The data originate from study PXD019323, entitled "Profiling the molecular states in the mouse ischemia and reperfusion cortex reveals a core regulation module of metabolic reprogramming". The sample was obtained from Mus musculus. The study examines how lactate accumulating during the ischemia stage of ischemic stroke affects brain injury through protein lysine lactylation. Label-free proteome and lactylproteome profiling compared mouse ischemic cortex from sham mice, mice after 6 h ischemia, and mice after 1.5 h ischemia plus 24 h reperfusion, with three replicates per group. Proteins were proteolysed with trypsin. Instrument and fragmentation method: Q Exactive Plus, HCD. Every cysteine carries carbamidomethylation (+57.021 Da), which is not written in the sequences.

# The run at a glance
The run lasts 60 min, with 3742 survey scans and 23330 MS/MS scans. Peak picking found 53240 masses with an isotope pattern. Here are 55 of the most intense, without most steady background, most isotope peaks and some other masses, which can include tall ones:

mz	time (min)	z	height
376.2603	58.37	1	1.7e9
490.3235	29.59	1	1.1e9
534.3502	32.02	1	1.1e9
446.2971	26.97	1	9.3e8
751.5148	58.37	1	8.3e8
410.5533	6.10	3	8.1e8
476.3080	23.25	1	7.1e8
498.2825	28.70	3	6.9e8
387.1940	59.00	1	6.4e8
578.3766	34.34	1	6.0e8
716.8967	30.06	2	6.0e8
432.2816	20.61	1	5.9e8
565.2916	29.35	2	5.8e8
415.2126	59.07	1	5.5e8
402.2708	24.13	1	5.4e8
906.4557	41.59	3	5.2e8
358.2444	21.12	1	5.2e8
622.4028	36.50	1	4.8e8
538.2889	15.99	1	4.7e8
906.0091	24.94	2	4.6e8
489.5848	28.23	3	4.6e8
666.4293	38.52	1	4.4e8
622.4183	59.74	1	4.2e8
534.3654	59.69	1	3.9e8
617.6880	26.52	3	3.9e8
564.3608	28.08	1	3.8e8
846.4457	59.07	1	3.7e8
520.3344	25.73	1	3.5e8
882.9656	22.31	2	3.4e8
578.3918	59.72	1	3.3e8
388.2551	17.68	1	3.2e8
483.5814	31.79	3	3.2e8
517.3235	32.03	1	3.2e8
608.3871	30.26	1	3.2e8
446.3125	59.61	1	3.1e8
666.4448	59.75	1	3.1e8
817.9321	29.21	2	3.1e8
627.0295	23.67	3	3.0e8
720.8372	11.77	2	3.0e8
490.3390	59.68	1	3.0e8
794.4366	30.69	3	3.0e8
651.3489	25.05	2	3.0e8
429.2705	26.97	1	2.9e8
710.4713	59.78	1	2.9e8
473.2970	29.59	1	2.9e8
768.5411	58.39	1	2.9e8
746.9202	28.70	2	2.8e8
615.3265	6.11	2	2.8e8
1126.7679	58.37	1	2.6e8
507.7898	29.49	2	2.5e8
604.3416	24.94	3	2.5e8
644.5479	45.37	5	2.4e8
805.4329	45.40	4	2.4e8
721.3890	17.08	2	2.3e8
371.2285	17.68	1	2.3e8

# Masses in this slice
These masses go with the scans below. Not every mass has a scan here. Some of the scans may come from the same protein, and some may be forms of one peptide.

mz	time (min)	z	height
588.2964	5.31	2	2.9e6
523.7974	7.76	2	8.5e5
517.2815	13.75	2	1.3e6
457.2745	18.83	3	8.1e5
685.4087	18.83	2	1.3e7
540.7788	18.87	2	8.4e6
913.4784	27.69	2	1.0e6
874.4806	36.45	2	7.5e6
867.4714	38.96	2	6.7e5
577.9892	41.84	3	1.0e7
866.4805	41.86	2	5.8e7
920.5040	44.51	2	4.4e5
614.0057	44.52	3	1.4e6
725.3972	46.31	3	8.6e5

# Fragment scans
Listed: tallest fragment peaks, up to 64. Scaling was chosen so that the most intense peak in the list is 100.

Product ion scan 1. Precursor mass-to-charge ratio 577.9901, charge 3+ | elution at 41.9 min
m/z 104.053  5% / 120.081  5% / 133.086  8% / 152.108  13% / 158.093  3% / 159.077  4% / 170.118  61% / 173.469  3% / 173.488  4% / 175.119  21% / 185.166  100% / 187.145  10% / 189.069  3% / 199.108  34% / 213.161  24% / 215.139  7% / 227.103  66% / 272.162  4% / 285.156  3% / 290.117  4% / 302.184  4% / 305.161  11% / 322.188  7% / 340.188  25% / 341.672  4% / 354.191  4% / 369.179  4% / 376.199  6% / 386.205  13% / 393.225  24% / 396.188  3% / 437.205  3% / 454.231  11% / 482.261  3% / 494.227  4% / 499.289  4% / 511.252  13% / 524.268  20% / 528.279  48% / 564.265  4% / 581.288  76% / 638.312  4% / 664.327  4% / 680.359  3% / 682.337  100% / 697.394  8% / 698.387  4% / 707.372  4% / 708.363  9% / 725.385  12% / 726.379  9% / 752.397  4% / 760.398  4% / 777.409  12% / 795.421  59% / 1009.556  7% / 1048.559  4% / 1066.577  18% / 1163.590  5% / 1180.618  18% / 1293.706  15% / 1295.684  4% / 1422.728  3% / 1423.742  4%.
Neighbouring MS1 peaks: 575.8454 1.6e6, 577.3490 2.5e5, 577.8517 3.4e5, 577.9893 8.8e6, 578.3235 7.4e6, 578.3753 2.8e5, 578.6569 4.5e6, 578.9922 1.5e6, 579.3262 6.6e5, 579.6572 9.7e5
Peptide: VIPELNGK[hydroxyisobutyryl]LTGMAFR
Estimated probability: 90%
Lower-ranked matches: none close
Peak assignments: 104.053 -> immonium M | 120.081 -> immonium F | 158.093 -> y1-NH3+ | 159.077 -> internal-TG | 175.119 -> y1+ | 185.166 -> a2+ | 187.145 -> internal-LT-CO | 189.069 -> internal-GM | 199.108 -> internal-PE-CO | 213.161 -> b2+ | 215.139 -> internal-LT | 227.103 -> internal-PE | 272.162 -> internal-GK[hydroxyisobutyryl] | 285.156 -> internal-LNG | 290.117 -> internal-TGM | 305.161 -> y2-NH3+ | 322.188 -> y2+ | 340.188 -> internal-IPE | 341.672 -> y6++ | 376.199 -> y3-NH3+ | 386.205 -> internal-NGK[hydroxyisobutyryl] | 393.225 -> y3+ | 454.231 -> internal-PELN | 499.289 -> internal-LNGK[hydroxyisobutyryl] | 511.252 -> internal-PELNG | 524.268 -> y4+ | 564.265 -> y5-NH3+ | 581.288 -> y5+ | 664.327 -> y6-H2O+ | 682.337 -> y6+ | 725.385 -> internal-PELNGK[hydroxyisobutyryl] | 760.398 -> y13++ | 777.409 -> y7-H2O+ | 795.421 -> y7+ | 1009.556 -> y8+ | 1048.559 -> y9-H2O+ | 1066.577 -> y9+ | 1163.590 -> y10-NH3+ | 1180.618 -> y10+ | 1293.706 -> y11+

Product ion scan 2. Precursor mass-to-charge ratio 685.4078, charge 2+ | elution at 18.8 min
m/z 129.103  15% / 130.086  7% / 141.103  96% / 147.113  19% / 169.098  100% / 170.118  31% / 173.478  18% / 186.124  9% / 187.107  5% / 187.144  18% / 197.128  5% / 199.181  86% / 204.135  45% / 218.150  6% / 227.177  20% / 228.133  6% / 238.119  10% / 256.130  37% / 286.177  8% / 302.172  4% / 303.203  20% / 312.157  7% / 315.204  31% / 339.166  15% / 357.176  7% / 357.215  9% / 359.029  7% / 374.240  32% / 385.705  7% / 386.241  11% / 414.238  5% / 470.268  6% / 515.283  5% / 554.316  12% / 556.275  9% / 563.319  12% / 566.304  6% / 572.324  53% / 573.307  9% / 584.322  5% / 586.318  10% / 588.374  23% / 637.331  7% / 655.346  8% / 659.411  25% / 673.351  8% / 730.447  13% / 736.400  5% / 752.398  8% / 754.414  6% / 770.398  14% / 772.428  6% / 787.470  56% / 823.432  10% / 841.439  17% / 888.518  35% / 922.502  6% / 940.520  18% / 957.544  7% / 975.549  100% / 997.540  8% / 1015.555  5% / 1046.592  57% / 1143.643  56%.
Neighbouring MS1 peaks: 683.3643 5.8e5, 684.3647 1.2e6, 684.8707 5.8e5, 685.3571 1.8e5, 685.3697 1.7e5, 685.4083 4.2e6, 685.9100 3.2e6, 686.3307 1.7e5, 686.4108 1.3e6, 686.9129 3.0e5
Peptide: IIPASTGAAK[hydroxyisobutyryl]AVGK
Estimated probability: 90%
Lower-ranked matches: none close
Peak assignments: 129.103 -> y1-H2O+ | 130.086 -> y1-NH3+ | 141.103 -> internal-PA-CO | 147.113 -> y1+ | 169.098 -> internal-PA | 186.124 -> y2-H2O+ | 187.107 -> y2-NH3+ | 199.181 -> a2+ | 204.135 -> y2+ | 227.177 -> b2+ | 228.133 -> internal-AVG | 238.119 -> internal-PAS-H2O | 256.130 -> internal-PAS | 286.177 -> y3-NH3+ | 303.203 -> y3+ | 357.176 -> internal-PAST | 357.215 -> y4-NH3+ | 374.240 -> y4+ | 414.238 -> internal-GAAK[hydroxyisobutyryl] | 515.283 -> y11-NH3++ | 563.319 -> y12-H2O++ | 572.324 -> y12++ | 588.374 -> y5+ | 659.411 -> y6+ | 730.447 -> y7+ | 787.470 -> y8+ | 888.518 -> y9+ | 957.544 -> y10-H2O+ | 975.549 -> y10+ | 1046.592 -> y11+ | 1143.643 -> y12+

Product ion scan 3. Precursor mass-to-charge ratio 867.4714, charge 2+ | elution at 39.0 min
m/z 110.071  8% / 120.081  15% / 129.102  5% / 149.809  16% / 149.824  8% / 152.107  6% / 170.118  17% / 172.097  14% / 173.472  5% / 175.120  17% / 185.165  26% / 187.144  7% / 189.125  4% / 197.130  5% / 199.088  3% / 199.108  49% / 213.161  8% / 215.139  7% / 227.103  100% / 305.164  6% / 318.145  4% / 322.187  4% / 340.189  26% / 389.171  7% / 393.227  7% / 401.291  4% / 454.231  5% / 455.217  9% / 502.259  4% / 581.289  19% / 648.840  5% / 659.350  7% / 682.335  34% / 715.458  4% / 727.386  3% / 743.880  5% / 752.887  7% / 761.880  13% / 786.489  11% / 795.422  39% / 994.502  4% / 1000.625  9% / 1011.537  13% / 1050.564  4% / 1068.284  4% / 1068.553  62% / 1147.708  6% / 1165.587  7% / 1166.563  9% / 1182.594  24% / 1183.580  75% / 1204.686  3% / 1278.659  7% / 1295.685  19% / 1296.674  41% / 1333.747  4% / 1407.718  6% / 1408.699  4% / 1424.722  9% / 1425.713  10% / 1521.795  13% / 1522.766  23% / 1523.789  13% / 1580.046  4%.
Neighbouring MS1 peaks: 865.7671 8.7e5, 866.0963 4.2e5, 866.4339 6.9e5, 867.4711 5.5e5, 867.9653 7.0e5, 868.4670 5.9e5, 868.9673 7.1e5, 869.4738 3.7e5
Against scan 1, this peptide measures about 1.98 Da heavier. The peaks in common include that scan's b2+, y1+, y2+ and y3+. Moved by the same mass: that scan's y8+ to 1011.537, y9+ to 1068.553, y10+ to 1182.594, y11+ to 1295.685.
Peptide: VIPELNGK[Lactyl]LTGM[Oxidation]AFR
Estimated probability: 70%
Lower-ranked matches: none close
Peak assignments: 120.081 -> immonium F | 175.120 -> y1+ | 185.165 -> a2+ | 213.161 -> b2+ | 305.164 -> y2-NH3+ | 322.187 -> y2+ | 340.189 -> internal-IPE | 393.227 -> y3+ | 454.231 -> internal-PELN | 752.887 -> y13-NH3++ | 994.502 -> y8-NH3+ | 1011.537 -> y8+ | 1068.553 -> y9+ | 1165.587 -> y10-NH3+ | 1182.594 -> y10+ | 1278.659 -> y11-NH3+ | 1295.685 -> y11+ | 1407.718 -> y12-NH3+ | 1424.722 -> y12+ | 1425.713 -> y12+ M+1 | 1521.795 -> y13+

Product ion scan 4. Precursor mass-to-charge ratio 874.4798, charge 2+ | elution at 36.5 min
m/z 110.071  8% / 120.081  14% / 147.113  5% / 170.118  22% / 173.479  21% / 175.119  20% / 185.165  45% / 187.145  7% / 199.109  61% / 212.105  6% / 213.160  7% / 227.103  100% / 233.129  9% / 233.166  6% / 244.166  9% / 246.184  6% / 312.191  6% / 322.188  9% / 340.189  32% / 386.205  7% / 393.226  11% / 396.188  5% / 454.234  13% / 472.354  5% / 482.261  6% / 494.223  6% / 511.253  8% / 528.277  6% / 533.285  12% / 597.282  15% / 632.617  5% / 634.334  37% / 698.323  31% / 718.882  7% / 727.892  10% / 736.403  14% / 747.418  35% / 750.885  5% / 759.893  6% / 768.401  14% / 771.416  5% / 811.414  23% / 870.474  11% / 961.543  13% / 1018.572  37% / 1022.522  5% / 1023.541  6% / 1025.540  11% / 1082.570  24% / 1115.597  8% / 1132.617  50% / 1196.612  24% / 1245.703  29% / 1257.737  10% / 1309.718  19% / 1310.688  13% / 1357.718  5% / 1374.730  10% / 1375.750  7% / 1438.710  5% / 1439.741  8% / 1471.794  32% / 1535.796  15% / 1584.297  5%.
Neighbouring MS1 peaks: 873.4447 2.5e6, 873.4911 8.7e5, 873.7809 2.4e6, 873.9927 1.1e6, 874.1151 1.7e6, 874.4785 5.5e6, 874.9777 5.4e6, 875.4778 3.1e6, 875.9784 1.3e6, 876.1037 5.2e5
Relative to scan 1, the neutral mass is about 16.00 Da heavier. The peaks in common include scan 1's b2+, y1+, y2+ and y3+. Moved by the same mass: scan 1's y5+ to 597.282, y6+ to 698.323, y7+ to 811.414, y8+ to 1025.540, y9+ to 1082.570.
Peptide: VIPELNGK[hydroxyisobutyryl]LTGM[Oxidation]AFR
Estimated probability: 90%
Lower-ranked matches: none close
Peak assignments: 120.081 -> immonium F | 175.119 -> y1+ | 185.165 -> a2+ | 213.160 -> b2+ | 322.188 -> y2+ | 340.189 -> internal-IPE | 386.205 -> internal-NGK[hydroxyisobutyryl] | 393.226 -> y3+ | 454.234 -> internal-PELN | 511.253 -> internal-PELNG | 533.285 -> y5-CH4SO+ | 597.282 -> y5+ | 634.334 -> y6-CH4SO+ | 698.323 -> y6+ | 736.403 -> y13-CH4SO++ | 747.418 -> y7-CH4SO+ | 759.893 -> y13-NH3++ | 768.401 -> y13++ | 811.414 -> y7+ | 961.543 -> y8-CH4SO+ | 1018.572 -> y9-CH4SO+ | 1025.540 -> y8+ | 1082.570 -> y9+ | 1132.617 -> y10-CH4SO+ | 1196.612 -> y10+ | 1245.703 -> y11-CH4SO+ | 1471.794 -> y13-CH4SO+ | 1535.796 -> y13+

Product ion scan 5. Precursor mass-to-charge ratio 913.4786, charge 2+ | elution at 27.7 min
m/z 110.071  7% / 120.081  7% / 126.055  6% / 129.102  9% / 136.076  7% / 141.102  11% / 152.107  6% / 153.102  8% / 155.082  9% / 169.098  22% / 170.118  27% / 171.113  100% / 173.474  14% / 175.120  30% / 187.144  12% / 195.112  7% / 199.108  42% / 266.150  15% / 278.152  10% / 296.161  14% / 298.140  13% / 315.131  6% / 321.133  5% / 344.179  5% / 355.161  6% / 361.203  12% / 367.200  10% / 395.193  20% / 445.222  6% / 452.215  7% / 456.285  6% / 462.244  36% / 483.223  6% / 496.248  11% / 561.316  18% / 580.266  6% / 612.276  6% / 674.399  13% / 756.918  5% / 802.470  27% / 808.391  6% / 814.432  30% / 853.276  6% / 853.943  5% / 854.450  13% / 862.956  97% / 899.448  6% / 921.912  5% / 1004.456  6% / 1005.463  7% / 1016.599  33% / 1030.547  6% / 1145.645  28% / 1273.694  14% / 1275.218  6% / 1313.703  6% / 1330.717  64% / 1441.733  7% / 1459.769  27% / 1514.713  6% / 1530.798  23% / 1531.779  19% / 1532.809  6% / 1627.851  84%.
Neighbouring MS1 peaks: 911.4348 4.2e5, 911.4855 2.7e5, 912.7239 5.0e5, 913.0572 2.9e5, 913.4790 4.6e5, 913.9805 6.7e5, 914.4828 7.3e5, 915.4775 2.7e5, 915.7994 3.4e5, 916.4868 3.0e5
Peptide: TPPAEGQEK[hydroxyisobutyryl]QLVTWR
Estimated probability: 90%
Lower-ranked matches: none close
Peak assignments: 141.102 -> internal-PA-CO | 169.098 -> internal-PA | 171.113 -> a2+ | 175.120 -> y1+ | 195.112 -> internal-PP | 199.108 -> b2+ | 266.150 -> internal-PPA | 278.152 -> b3-H2O+ | 296.161 -> b3+ | 298.140 -> internal-PAE | 315.131 -> internal-EGQ | 355.161 -> internal-PAEG | 361.203 -> y2+ | 367.200 -> b4+ | 395.193 -> internal-PPAE | 445.222 -> y3-NH3+ | 452.215 -> internal-PPAEG | 456.285 -> internal-K[hydroxyisobutyryl]QL | 462.244 -> y3+ | 483.223 -> internal-PAEGQ | 496.248 -> b5+ | 561.316 -> y4+ | 674.399 -> y5+ | 802.470 -> y6+ | 814.432 -> y13++ | 853.943 -> y14-H2O++ | 854.450 -> y14-NH3++ | 862.956 -> y14++ | 1016.599 -> y7+ | 1145.645 -> y8+ | 1273.694 -> y9+ | 1313.703 -> y10-NH3+ | 1330.717 -> y10+ | 1441.733 -> y11-H2O+ | 1459.769 -> y11+ | 1530.798 -> y12+ | 1627.851 -> y13+

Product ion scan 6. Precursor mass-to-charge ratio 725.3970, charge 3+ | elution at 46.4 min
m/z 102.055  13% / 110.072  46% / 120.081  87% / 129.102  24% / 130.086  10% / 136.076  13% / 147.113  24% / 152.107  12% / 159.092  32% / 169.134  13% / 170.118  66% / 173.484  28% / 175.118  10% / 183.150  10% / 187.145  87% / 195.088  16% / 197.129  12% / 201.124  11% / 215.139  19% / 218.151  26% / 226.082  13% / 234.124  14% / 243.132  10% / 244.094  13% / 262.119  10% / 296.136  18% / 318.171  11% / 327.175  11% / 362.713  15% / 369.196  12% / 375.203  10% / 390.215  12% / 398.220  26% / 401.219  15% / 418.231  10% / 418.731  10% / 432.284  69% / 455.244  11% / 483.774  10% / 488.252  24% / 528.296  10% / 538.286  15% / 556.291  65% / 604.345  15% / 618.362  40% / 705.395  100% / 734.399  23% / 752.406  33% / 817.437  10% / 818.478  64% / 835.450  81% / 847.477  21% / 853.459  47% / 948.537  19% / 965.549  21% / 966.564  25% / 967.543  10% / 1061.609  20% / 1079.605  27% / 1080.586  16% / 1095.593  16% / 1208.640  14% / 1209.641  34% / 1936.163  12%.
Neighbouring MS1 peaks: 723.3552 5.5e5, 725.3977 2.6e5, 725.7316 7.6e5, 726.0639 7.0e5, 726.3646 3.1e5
Peptide: LFHGTPVTIENFLSWK[hydroxyisobutyryl]AK
Estimated probability: 90%
Lower-ranked matches: none close
Peak assignments: 102.055 -> immonium E | 110.072 -> immonium H | 120.081 -> immonium F | 129.102 -> y1-H2O+ | 130.086 -> y1-NH3+ | 147.113 -> y1+ | 159.092 -> immonium W | 169.134 -> internal-PV-CO | 187.145 -> internal-TI-CO | 195.088 -> internal-HG | 197.129 -> internal-PV | 201.124 -> y2-NH3+ | 215.139 -> internal-TI | 218.151 -> y2+ | 226.082 -> internal-EN-H2O | 234.124 -> internal-NF-CO | 243.132 -> internal-IE | 244.094 -> internal-EN | 262.119 -> internal-NF | 296.136 -> internal-HGT | 318.171 -> b6-H2O++ | 327.175 -> b6++ | 375.203 -> internal-NFL | 398.220 -> b3+ | 401.219 -> internal-WK[hydroxyisobutyryl] | 418.231 -> b8-H2O++ | 418.731 -> b8-H2O++ M+1 | 432.284 -> y3+ | 455.244 -> b4+ | 483.774 -> b9++ | 488.252 -> internal-SWK[hydroxyisobutyryl] | 528.296 -> a5+ | 538.286 -> b5-H2O+ | 556.291 -> b5+ | 618.362 -> y4+ | 705.395 -> y5+ | 734.399 -> b7-H2O+ | 752.406 -> b7+ | 818.478 -> y6+ | 835.450 -> b8-H2O+ | 853.459 -> b8+ | 948.537 -> b9-H2O+ | 965.549 -> y7+ | 1079.605 -> y8+ | 1095.593 -> b10+ | 1208.640 -> y9+ | 1209.641 -> b11+

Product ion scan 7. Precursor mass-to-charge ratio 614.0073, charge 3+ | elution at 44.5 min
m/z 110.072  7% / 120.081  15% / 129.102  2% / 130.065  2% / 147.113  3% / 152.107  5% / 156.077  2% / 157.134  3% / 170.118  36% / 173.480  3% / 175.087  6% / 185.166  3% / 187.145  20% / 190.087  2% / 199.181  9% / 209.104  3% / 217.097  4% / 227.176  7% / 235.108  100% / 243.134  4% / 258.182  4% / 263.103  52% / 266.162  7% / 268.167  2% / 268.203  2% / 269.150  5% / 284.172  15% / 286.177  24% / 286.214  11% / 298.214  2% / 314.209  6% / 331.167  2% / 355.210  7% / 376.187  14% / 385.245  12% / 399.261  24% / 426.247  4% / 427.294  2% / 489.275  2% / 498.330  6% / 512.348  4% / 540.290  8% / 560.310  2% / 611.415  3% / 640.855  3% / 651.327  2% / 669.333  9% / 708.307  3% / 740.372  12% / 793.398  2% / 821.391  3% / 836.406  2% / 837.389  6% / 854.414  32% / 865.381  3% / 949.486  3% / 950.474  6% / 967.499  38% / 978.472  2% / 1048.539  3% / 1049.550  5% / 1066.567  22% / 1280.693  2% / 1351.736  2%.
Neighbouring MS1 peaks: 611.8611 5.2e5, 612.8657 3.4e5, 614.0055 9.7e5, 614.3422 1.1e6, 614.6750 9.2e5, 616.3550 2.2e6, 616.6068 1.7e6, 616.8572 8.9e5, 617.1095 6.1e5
Peptide: DFLLAK[hydroxyisobutyryl]VINAENAAHK
Estimated probability: 90%
Lower-ranked matches: none close
Peak assignments: 110.072 -> immonium H | 120.081 -> immonium F | 129.102 -> y1-H2O+ | 147.113 -> y1+ | 199.181 -> internal-LL-CO | 209.104 -> internal-AH | 227.176 -> internal-LL | 235.108 -> a2+ | 258.182 -> internal-AK[hydroxyisobutyryl]-CO | 263.103 -> b2+ | 266.162 -> y2-H2O+ | 284.172 -> y2+ | 286.177 -> internal-AK[hydroxyisobutyryl] | 286.214 -> internal-K[hydroxyisobutyryl]V-CO | 298.214 -> internal-LLA | 314.209 -> internal-K[hydroxyisobutyryl]V | 355.210 -> y3+ | 376.187 -> b3+ | 385.245 -> internal-AK[hydroxyisobutyryl]V | 399.261 -> internal-LAK[hydroxyisobutyryl] | 426.247 -> y4+ | 427.294 -> internal-K[hydroxyisobutyryl]VI | 489.275 -> b4+ | 498.330 -> internal-LAK[hydroxyisobutyryl]V | 512.348 -> internal-LLAK[hydroxyisobutyryl] | 540.290 -> y5+ | 560.310 -> b5+ | 640.855 -> y11++ | 651.327 -> y6-H2O+ | 669.333 -> y6+ | 740.372 -> y7+ | 836.406 -> y8-H2O+ | 837.389 -> y8-NH3+ | 854.414 -> y8+ | 949.486 -> y9-H2O+ | 950.474 -> y9-NH3+ | 967.499 -> y9+ | 1049.550 -> y10-NH3+ | 1066.567 -> y10+ | 1280.693 -> y11+ | 1351.736 -> y12+

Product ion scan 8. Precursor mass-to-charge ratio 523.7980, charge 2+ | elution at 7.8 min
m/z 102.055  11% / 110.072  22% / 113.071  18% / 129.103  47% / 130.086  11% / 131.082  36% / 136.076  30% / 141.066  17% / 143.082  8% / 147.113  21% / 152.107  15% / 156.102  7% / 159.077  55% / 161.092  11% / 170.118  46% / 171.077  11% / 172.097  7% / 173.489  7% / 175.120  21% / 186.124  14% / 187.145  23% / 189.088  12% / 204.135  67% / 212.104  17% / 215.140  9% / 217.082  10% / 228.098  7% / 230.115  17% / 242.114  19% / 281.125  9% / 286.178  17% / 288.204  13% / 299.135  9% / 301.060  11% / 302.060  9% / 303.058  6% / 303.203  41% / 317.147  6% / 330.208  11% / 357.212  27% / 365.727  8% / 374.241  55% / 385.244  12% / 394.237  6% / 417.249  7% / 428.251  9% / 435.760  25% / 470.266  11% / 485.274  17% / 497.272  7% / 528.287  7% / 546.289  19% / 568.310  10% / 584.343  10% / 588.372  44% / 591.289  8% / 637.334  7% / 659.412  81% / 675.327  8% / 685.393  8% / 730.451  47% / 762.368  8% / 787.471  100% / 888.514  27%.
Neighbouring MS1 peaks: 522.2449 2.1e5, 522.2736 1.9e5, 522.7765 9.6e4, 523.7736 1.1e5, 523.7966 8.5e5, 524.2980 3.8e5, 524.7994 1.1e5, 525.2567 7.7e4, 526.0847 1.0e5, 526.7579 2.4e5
Against scan 2, the neutral mass is about 323.22 Da lighter. Recurring here: scan 2's y2+, y3+, y4+, y5+, y6+, y7+, y8+ and y9+.
Peptide: ASTGAAK[hydroxyisobutyryl]AVGK
Estimated probability: 90%
Lower-ranked matches: none close
Peak assignments: 129.103 -> y1-H2O+ | 130.086 -> y1-NH3+ | 131.082 -> a2+ | 141.066 -> b2-H2O+ | 143.082 -> internal-AA | 147.113 -> y1+ | 159.077 -> b2+ | 161.092 -> internal-ST-CO | 171.077 -> internal-ST-H2O | 186.124 -> y2-H2O+ | 189.088 -> internal-ST | 204.135 -> y2+ | 212.104 -> internal-TGA-H2O | 230.115 -> internal-TGA | 242.114 -> b3-H2O+ | 286.178 -> y3-NH3+ | 299.135 -> b4-H2O+ | 303.203 -> y3+ | 317.147 -> b4+ | 330.208 -> y6++ | 357.212 -> y4-NH3+ | 365.727 -> y7++ | 374.241 -> y4+ | 385.244 -> internal-K[hydroxyisobutyryl]AV | 394.237 -> y8++ | 428.251 -> internal-AAK[hydroxyisobutyryl]A | 435.760 -> y9-H2O++ | 588.372 -> y5+ | 659.412 -> y6+ | 730.451 -> y7+ | 787.471 -> y8+ | 888.514 -> y9+

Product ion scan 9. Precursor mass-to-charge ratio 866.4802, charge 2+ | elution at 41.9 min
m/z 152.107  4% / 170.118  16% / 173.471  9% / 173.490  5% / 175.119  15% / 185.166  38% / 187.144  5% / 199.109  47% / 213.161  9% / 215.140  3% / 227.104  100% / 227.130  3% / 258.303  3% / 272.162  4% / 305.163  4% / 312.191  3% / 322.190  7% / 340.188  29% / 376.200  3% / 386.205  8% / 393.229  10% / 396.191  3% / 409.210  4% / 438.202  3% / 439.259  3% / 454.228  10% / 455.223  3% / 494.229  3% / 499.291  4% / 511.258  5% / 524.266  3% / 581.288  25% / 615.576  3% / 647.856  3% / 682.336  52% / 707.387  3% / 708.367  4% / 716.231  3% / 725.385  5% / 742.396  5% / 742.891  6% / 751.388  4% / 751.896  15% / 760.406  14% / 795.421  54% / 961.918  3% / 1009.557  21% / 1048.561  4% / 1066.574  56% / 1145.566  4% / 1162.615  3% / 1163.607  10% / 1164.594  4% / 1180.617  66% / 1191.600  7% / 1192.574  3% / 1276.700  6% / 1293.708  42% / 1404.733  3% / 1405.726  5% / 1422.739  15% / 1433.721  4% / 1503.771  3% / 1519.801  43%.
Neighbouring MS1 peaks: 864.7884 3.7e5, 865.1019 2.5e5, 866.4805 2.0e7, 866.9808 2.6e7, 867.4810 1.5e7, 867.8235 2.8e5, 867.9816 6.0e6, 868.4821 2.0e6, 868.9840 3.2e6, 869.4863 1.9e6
The same neutral mass as scan 1, in a different charge state and at about the same time. Recurring here: that scan's y5+, y6+, y7+, y8+, y9+, y10+, y11+ and y13++.
Peptide: VIPELNGK[hydroxyisobutyryl]LTGMAFR
Estimated probability: 90%
Lower-ranked matches: none close
Peak assignments: 175.119 -> y1+ | 185.166 -> a2+ | 187.144 -> internal-LT-CO | 199.109 -> internal-PE-CO | 213.161 -> b2+ | 215.140 -> internal-LT | 227.104 -> internal-PE | 272.162 -> internal-GK[hydroxyisobutyryl] | 305.163 -> y2-NH3+ | 322.190 -> y2+ | 340.188 -> internal-IPE | 376.200 -> y3-NH3+ | 386.205 -> internal-NGK[hydroxyisobutyryl] | 393.229 -> y3+ | 439.259 -> b4+ | 454.228 -> internal-PELN | 499.291 -> internal-LNGK[hydroxyisobutyryl] | 524.266 -> y4+ | 581.288 -> y5+ | 682.336 -> y6+ | 725.385 -> internal-PELNGK[hydroxyisobutyryl] | 751.896 -> y13-NH3++ | 760.406 -> y13++ | 795.421 -> y7+ | 1009.557 -> y8+ | 1048.561 -> y9-H2O+ | 1066.574 -> y9+ | 1162.615 -> y10-H2O+ | 1180.617 -> y10+ | 1293.708 -> y11+ | 1404.733 -> y12-H2O+ | 1405.726 -> y12-NH3+ | 1422.739 -> y12+ | 1519.801 -> y13+

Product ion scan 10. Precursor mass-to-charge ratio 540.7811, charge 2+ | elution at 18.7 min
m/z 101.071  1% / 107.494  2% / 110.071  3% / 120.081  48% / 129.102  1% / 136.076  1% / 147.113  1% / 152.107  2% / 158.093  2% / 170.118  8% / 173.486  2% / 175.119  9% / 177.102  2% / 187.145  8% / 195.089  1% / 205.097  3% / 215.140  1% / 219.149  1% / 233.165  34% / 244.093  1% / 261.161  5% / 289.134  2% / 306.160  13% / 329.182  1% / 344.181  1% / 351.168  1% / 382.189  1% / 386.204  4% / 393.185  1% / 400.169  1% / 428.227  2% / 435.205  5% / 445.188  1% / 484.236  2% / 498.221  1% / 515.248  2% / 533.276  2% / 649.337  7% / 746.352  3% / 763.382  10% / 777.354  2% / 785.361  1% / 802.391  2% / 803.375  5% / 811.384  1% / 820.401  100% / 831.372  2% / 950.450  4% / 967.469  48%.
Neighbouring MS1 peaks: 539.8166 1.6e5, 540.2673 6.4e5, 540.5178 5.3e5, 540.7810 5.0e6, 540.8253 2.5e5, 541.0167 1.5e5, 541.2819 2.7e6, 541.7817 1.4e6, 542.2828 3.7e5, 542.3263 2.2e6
Peptide: IFGNK[hydroxyisobutyryl]EMR
Estimated probability: 90%
Lower-ranked matches: none close
Peak assignments: 120.081 -> immonium F | 158.093 -> y1-NH3+ | 175.119 -> y1+ | 177.102 -> internal-FG-CO | 205.097 -> internal-FG | 233.165 -> a2+ | 261.161 -> b2+ | 289.134 -> y2-NH3+ | 306.160 -> y2+ | 329.182 -> internal-NK[hydroxyisobutyryl] | 344.181 -> internal-K[hydroxyisobutyryl]E | 382.189 -> y5++ | 386.204 -> internal-GNK[hydroxyisobutyryl] | 435.205 -> y3+ | 484.236 -> y7++ | 515.248 -> internal-GNK[hydroxyisobutyryl]E | 533.276 -> internal-FGNK[hydroxyisobutyryl] | 649.337 -> y4+ | 746.352 -> y5-NH3+ | 763.382 -> y5+ | 802.391 -> y6-H2O+ | 803.375 -> y6-NH3+ | 820.401 -> y6+ | 950.450 -> y7-NH3+ | 967.469 -> y7+

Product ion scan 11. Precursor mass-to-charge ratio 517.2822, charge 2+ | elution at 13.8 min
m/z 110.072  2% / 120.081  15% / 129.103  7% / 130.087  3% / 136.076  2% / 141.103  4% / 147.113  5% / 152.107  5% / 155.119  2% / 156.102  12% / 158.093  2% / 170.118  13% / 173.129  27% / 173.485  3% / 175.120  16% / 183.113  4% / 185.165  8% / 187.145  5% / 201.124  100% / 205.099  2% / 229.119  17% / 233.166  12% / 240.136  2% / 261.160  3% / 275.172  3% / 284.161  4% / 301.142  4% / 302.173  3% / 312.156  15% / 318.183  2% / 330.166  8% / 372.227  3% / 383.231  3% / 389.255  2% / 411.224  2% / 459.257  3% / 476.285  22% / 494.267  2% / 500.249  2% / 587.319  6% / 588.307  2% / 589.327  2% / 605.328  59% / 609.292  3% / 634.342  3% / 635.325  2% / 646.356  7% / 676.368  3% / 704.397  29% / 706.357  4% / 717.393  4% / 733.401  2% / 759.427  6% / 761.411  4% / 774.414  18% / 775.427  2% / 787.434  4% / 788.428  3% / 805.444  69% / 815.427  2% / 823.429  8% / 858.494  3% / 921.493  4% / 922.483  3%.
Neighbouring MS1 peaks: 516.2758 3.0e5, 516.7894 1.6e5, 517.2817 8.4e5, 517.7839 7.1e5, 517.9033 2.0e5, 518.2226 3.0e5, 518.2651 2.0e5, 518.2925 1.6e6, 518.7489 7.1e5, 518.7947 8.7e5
Peptide: DITVESK[hydroxyisobutyryl]R
Estimated probability: 90%
Lower-ranked matches: none close
Peak assignments: 158.093 -> y1-NH3+ | 175.120 -> y1+ | 201.124 -> a2+ | 229.119 -> b2+ | 302.173 -> a3+ | 312.156 -> b3-H2O+ | 330.166 -> b3+ | 372.227 -> y2-NH3+ | 389.255 -> y2+ | 411.224 -> b4-H2O+ | 459.257 -> y3-NH3+ | 476.285 -> y3+ | 587.319 -> y4-H2O+ | 588.307 -> y4-NH3+ | 605.328 -> y4+ | 704.397 -> y5+ | 787.434 -> y6-H2O+ | 805.444 -> y6+

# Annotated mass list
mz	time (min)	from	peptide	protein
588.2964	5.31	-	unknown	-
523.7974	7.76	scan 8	ASTGAAK[hydroxyisobutyryl]AVGK	Gapdh
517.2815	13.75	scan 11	DITVESK[hydroxyisobutyryl]R	Tsnax
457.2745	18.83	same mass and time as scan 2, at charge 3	IIPASTGAAK[hydroxyisobutyryl]AVGK	Gapdh
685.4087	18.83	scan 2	IIPASTGAAK[hydroxyisobutyryl]AVGK	Gapdh
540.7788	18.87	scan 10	IFGNK[hydroxyisobutyryl]EMR	Arf6
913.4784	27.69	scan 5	TPPAEGQEK[hydroxyisobutyryl]QLVTWR	Tsnax
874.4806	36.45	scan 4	VIPELNGK[hydroxyisobutyryl]LTGM[Oxidation]AFR	Gapdh
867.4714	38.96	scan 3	VIPELNGK[Lactyl]LTGM[Oxidation]AFR (uncertain)	Gapdh, if the peptide is right
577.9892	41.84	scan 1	VIPELNGK[hydroxyisobutyryl]LTGMAFR	Gapdh
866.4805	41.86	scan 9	VIPELNGK[hydroxyisobutyryl]LTGMAFR	Gapdh
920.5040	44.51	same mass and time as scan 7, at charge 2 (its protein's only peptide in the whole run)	DFLLAK[hydroxyisobutyryl]VINAENAAHK	Sipa1l1 (or a close relative) (rests on one peptide)
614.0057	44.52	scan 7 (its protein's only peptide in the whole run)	DFLLAK[hydroxyisobutyryl]VINAENAAHK	Sipa1l1 (or a close relative) (rests on one peptide)
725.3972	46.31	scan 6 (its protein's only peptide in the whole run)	LFHGTPVTIENFLSWK[hydroxyisobutyryl]AK	Rwdd1 (rests on one peptide)

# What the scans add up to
- Scans 1, 2, 4, 8 and 9: 3 peptides of Glyceraldehyde-3-phosphate dehydrogenase (Gapdh, P16858). These scans cover residues 204-232 of its 333 residues. Scan 3 may belong here too.
- Scans 5 and 11: 2 peptides of Translin-associated protein X (Tsnax, Q9QZE7). These scans cover residues 62-69 and 165-179 of its 290 residues.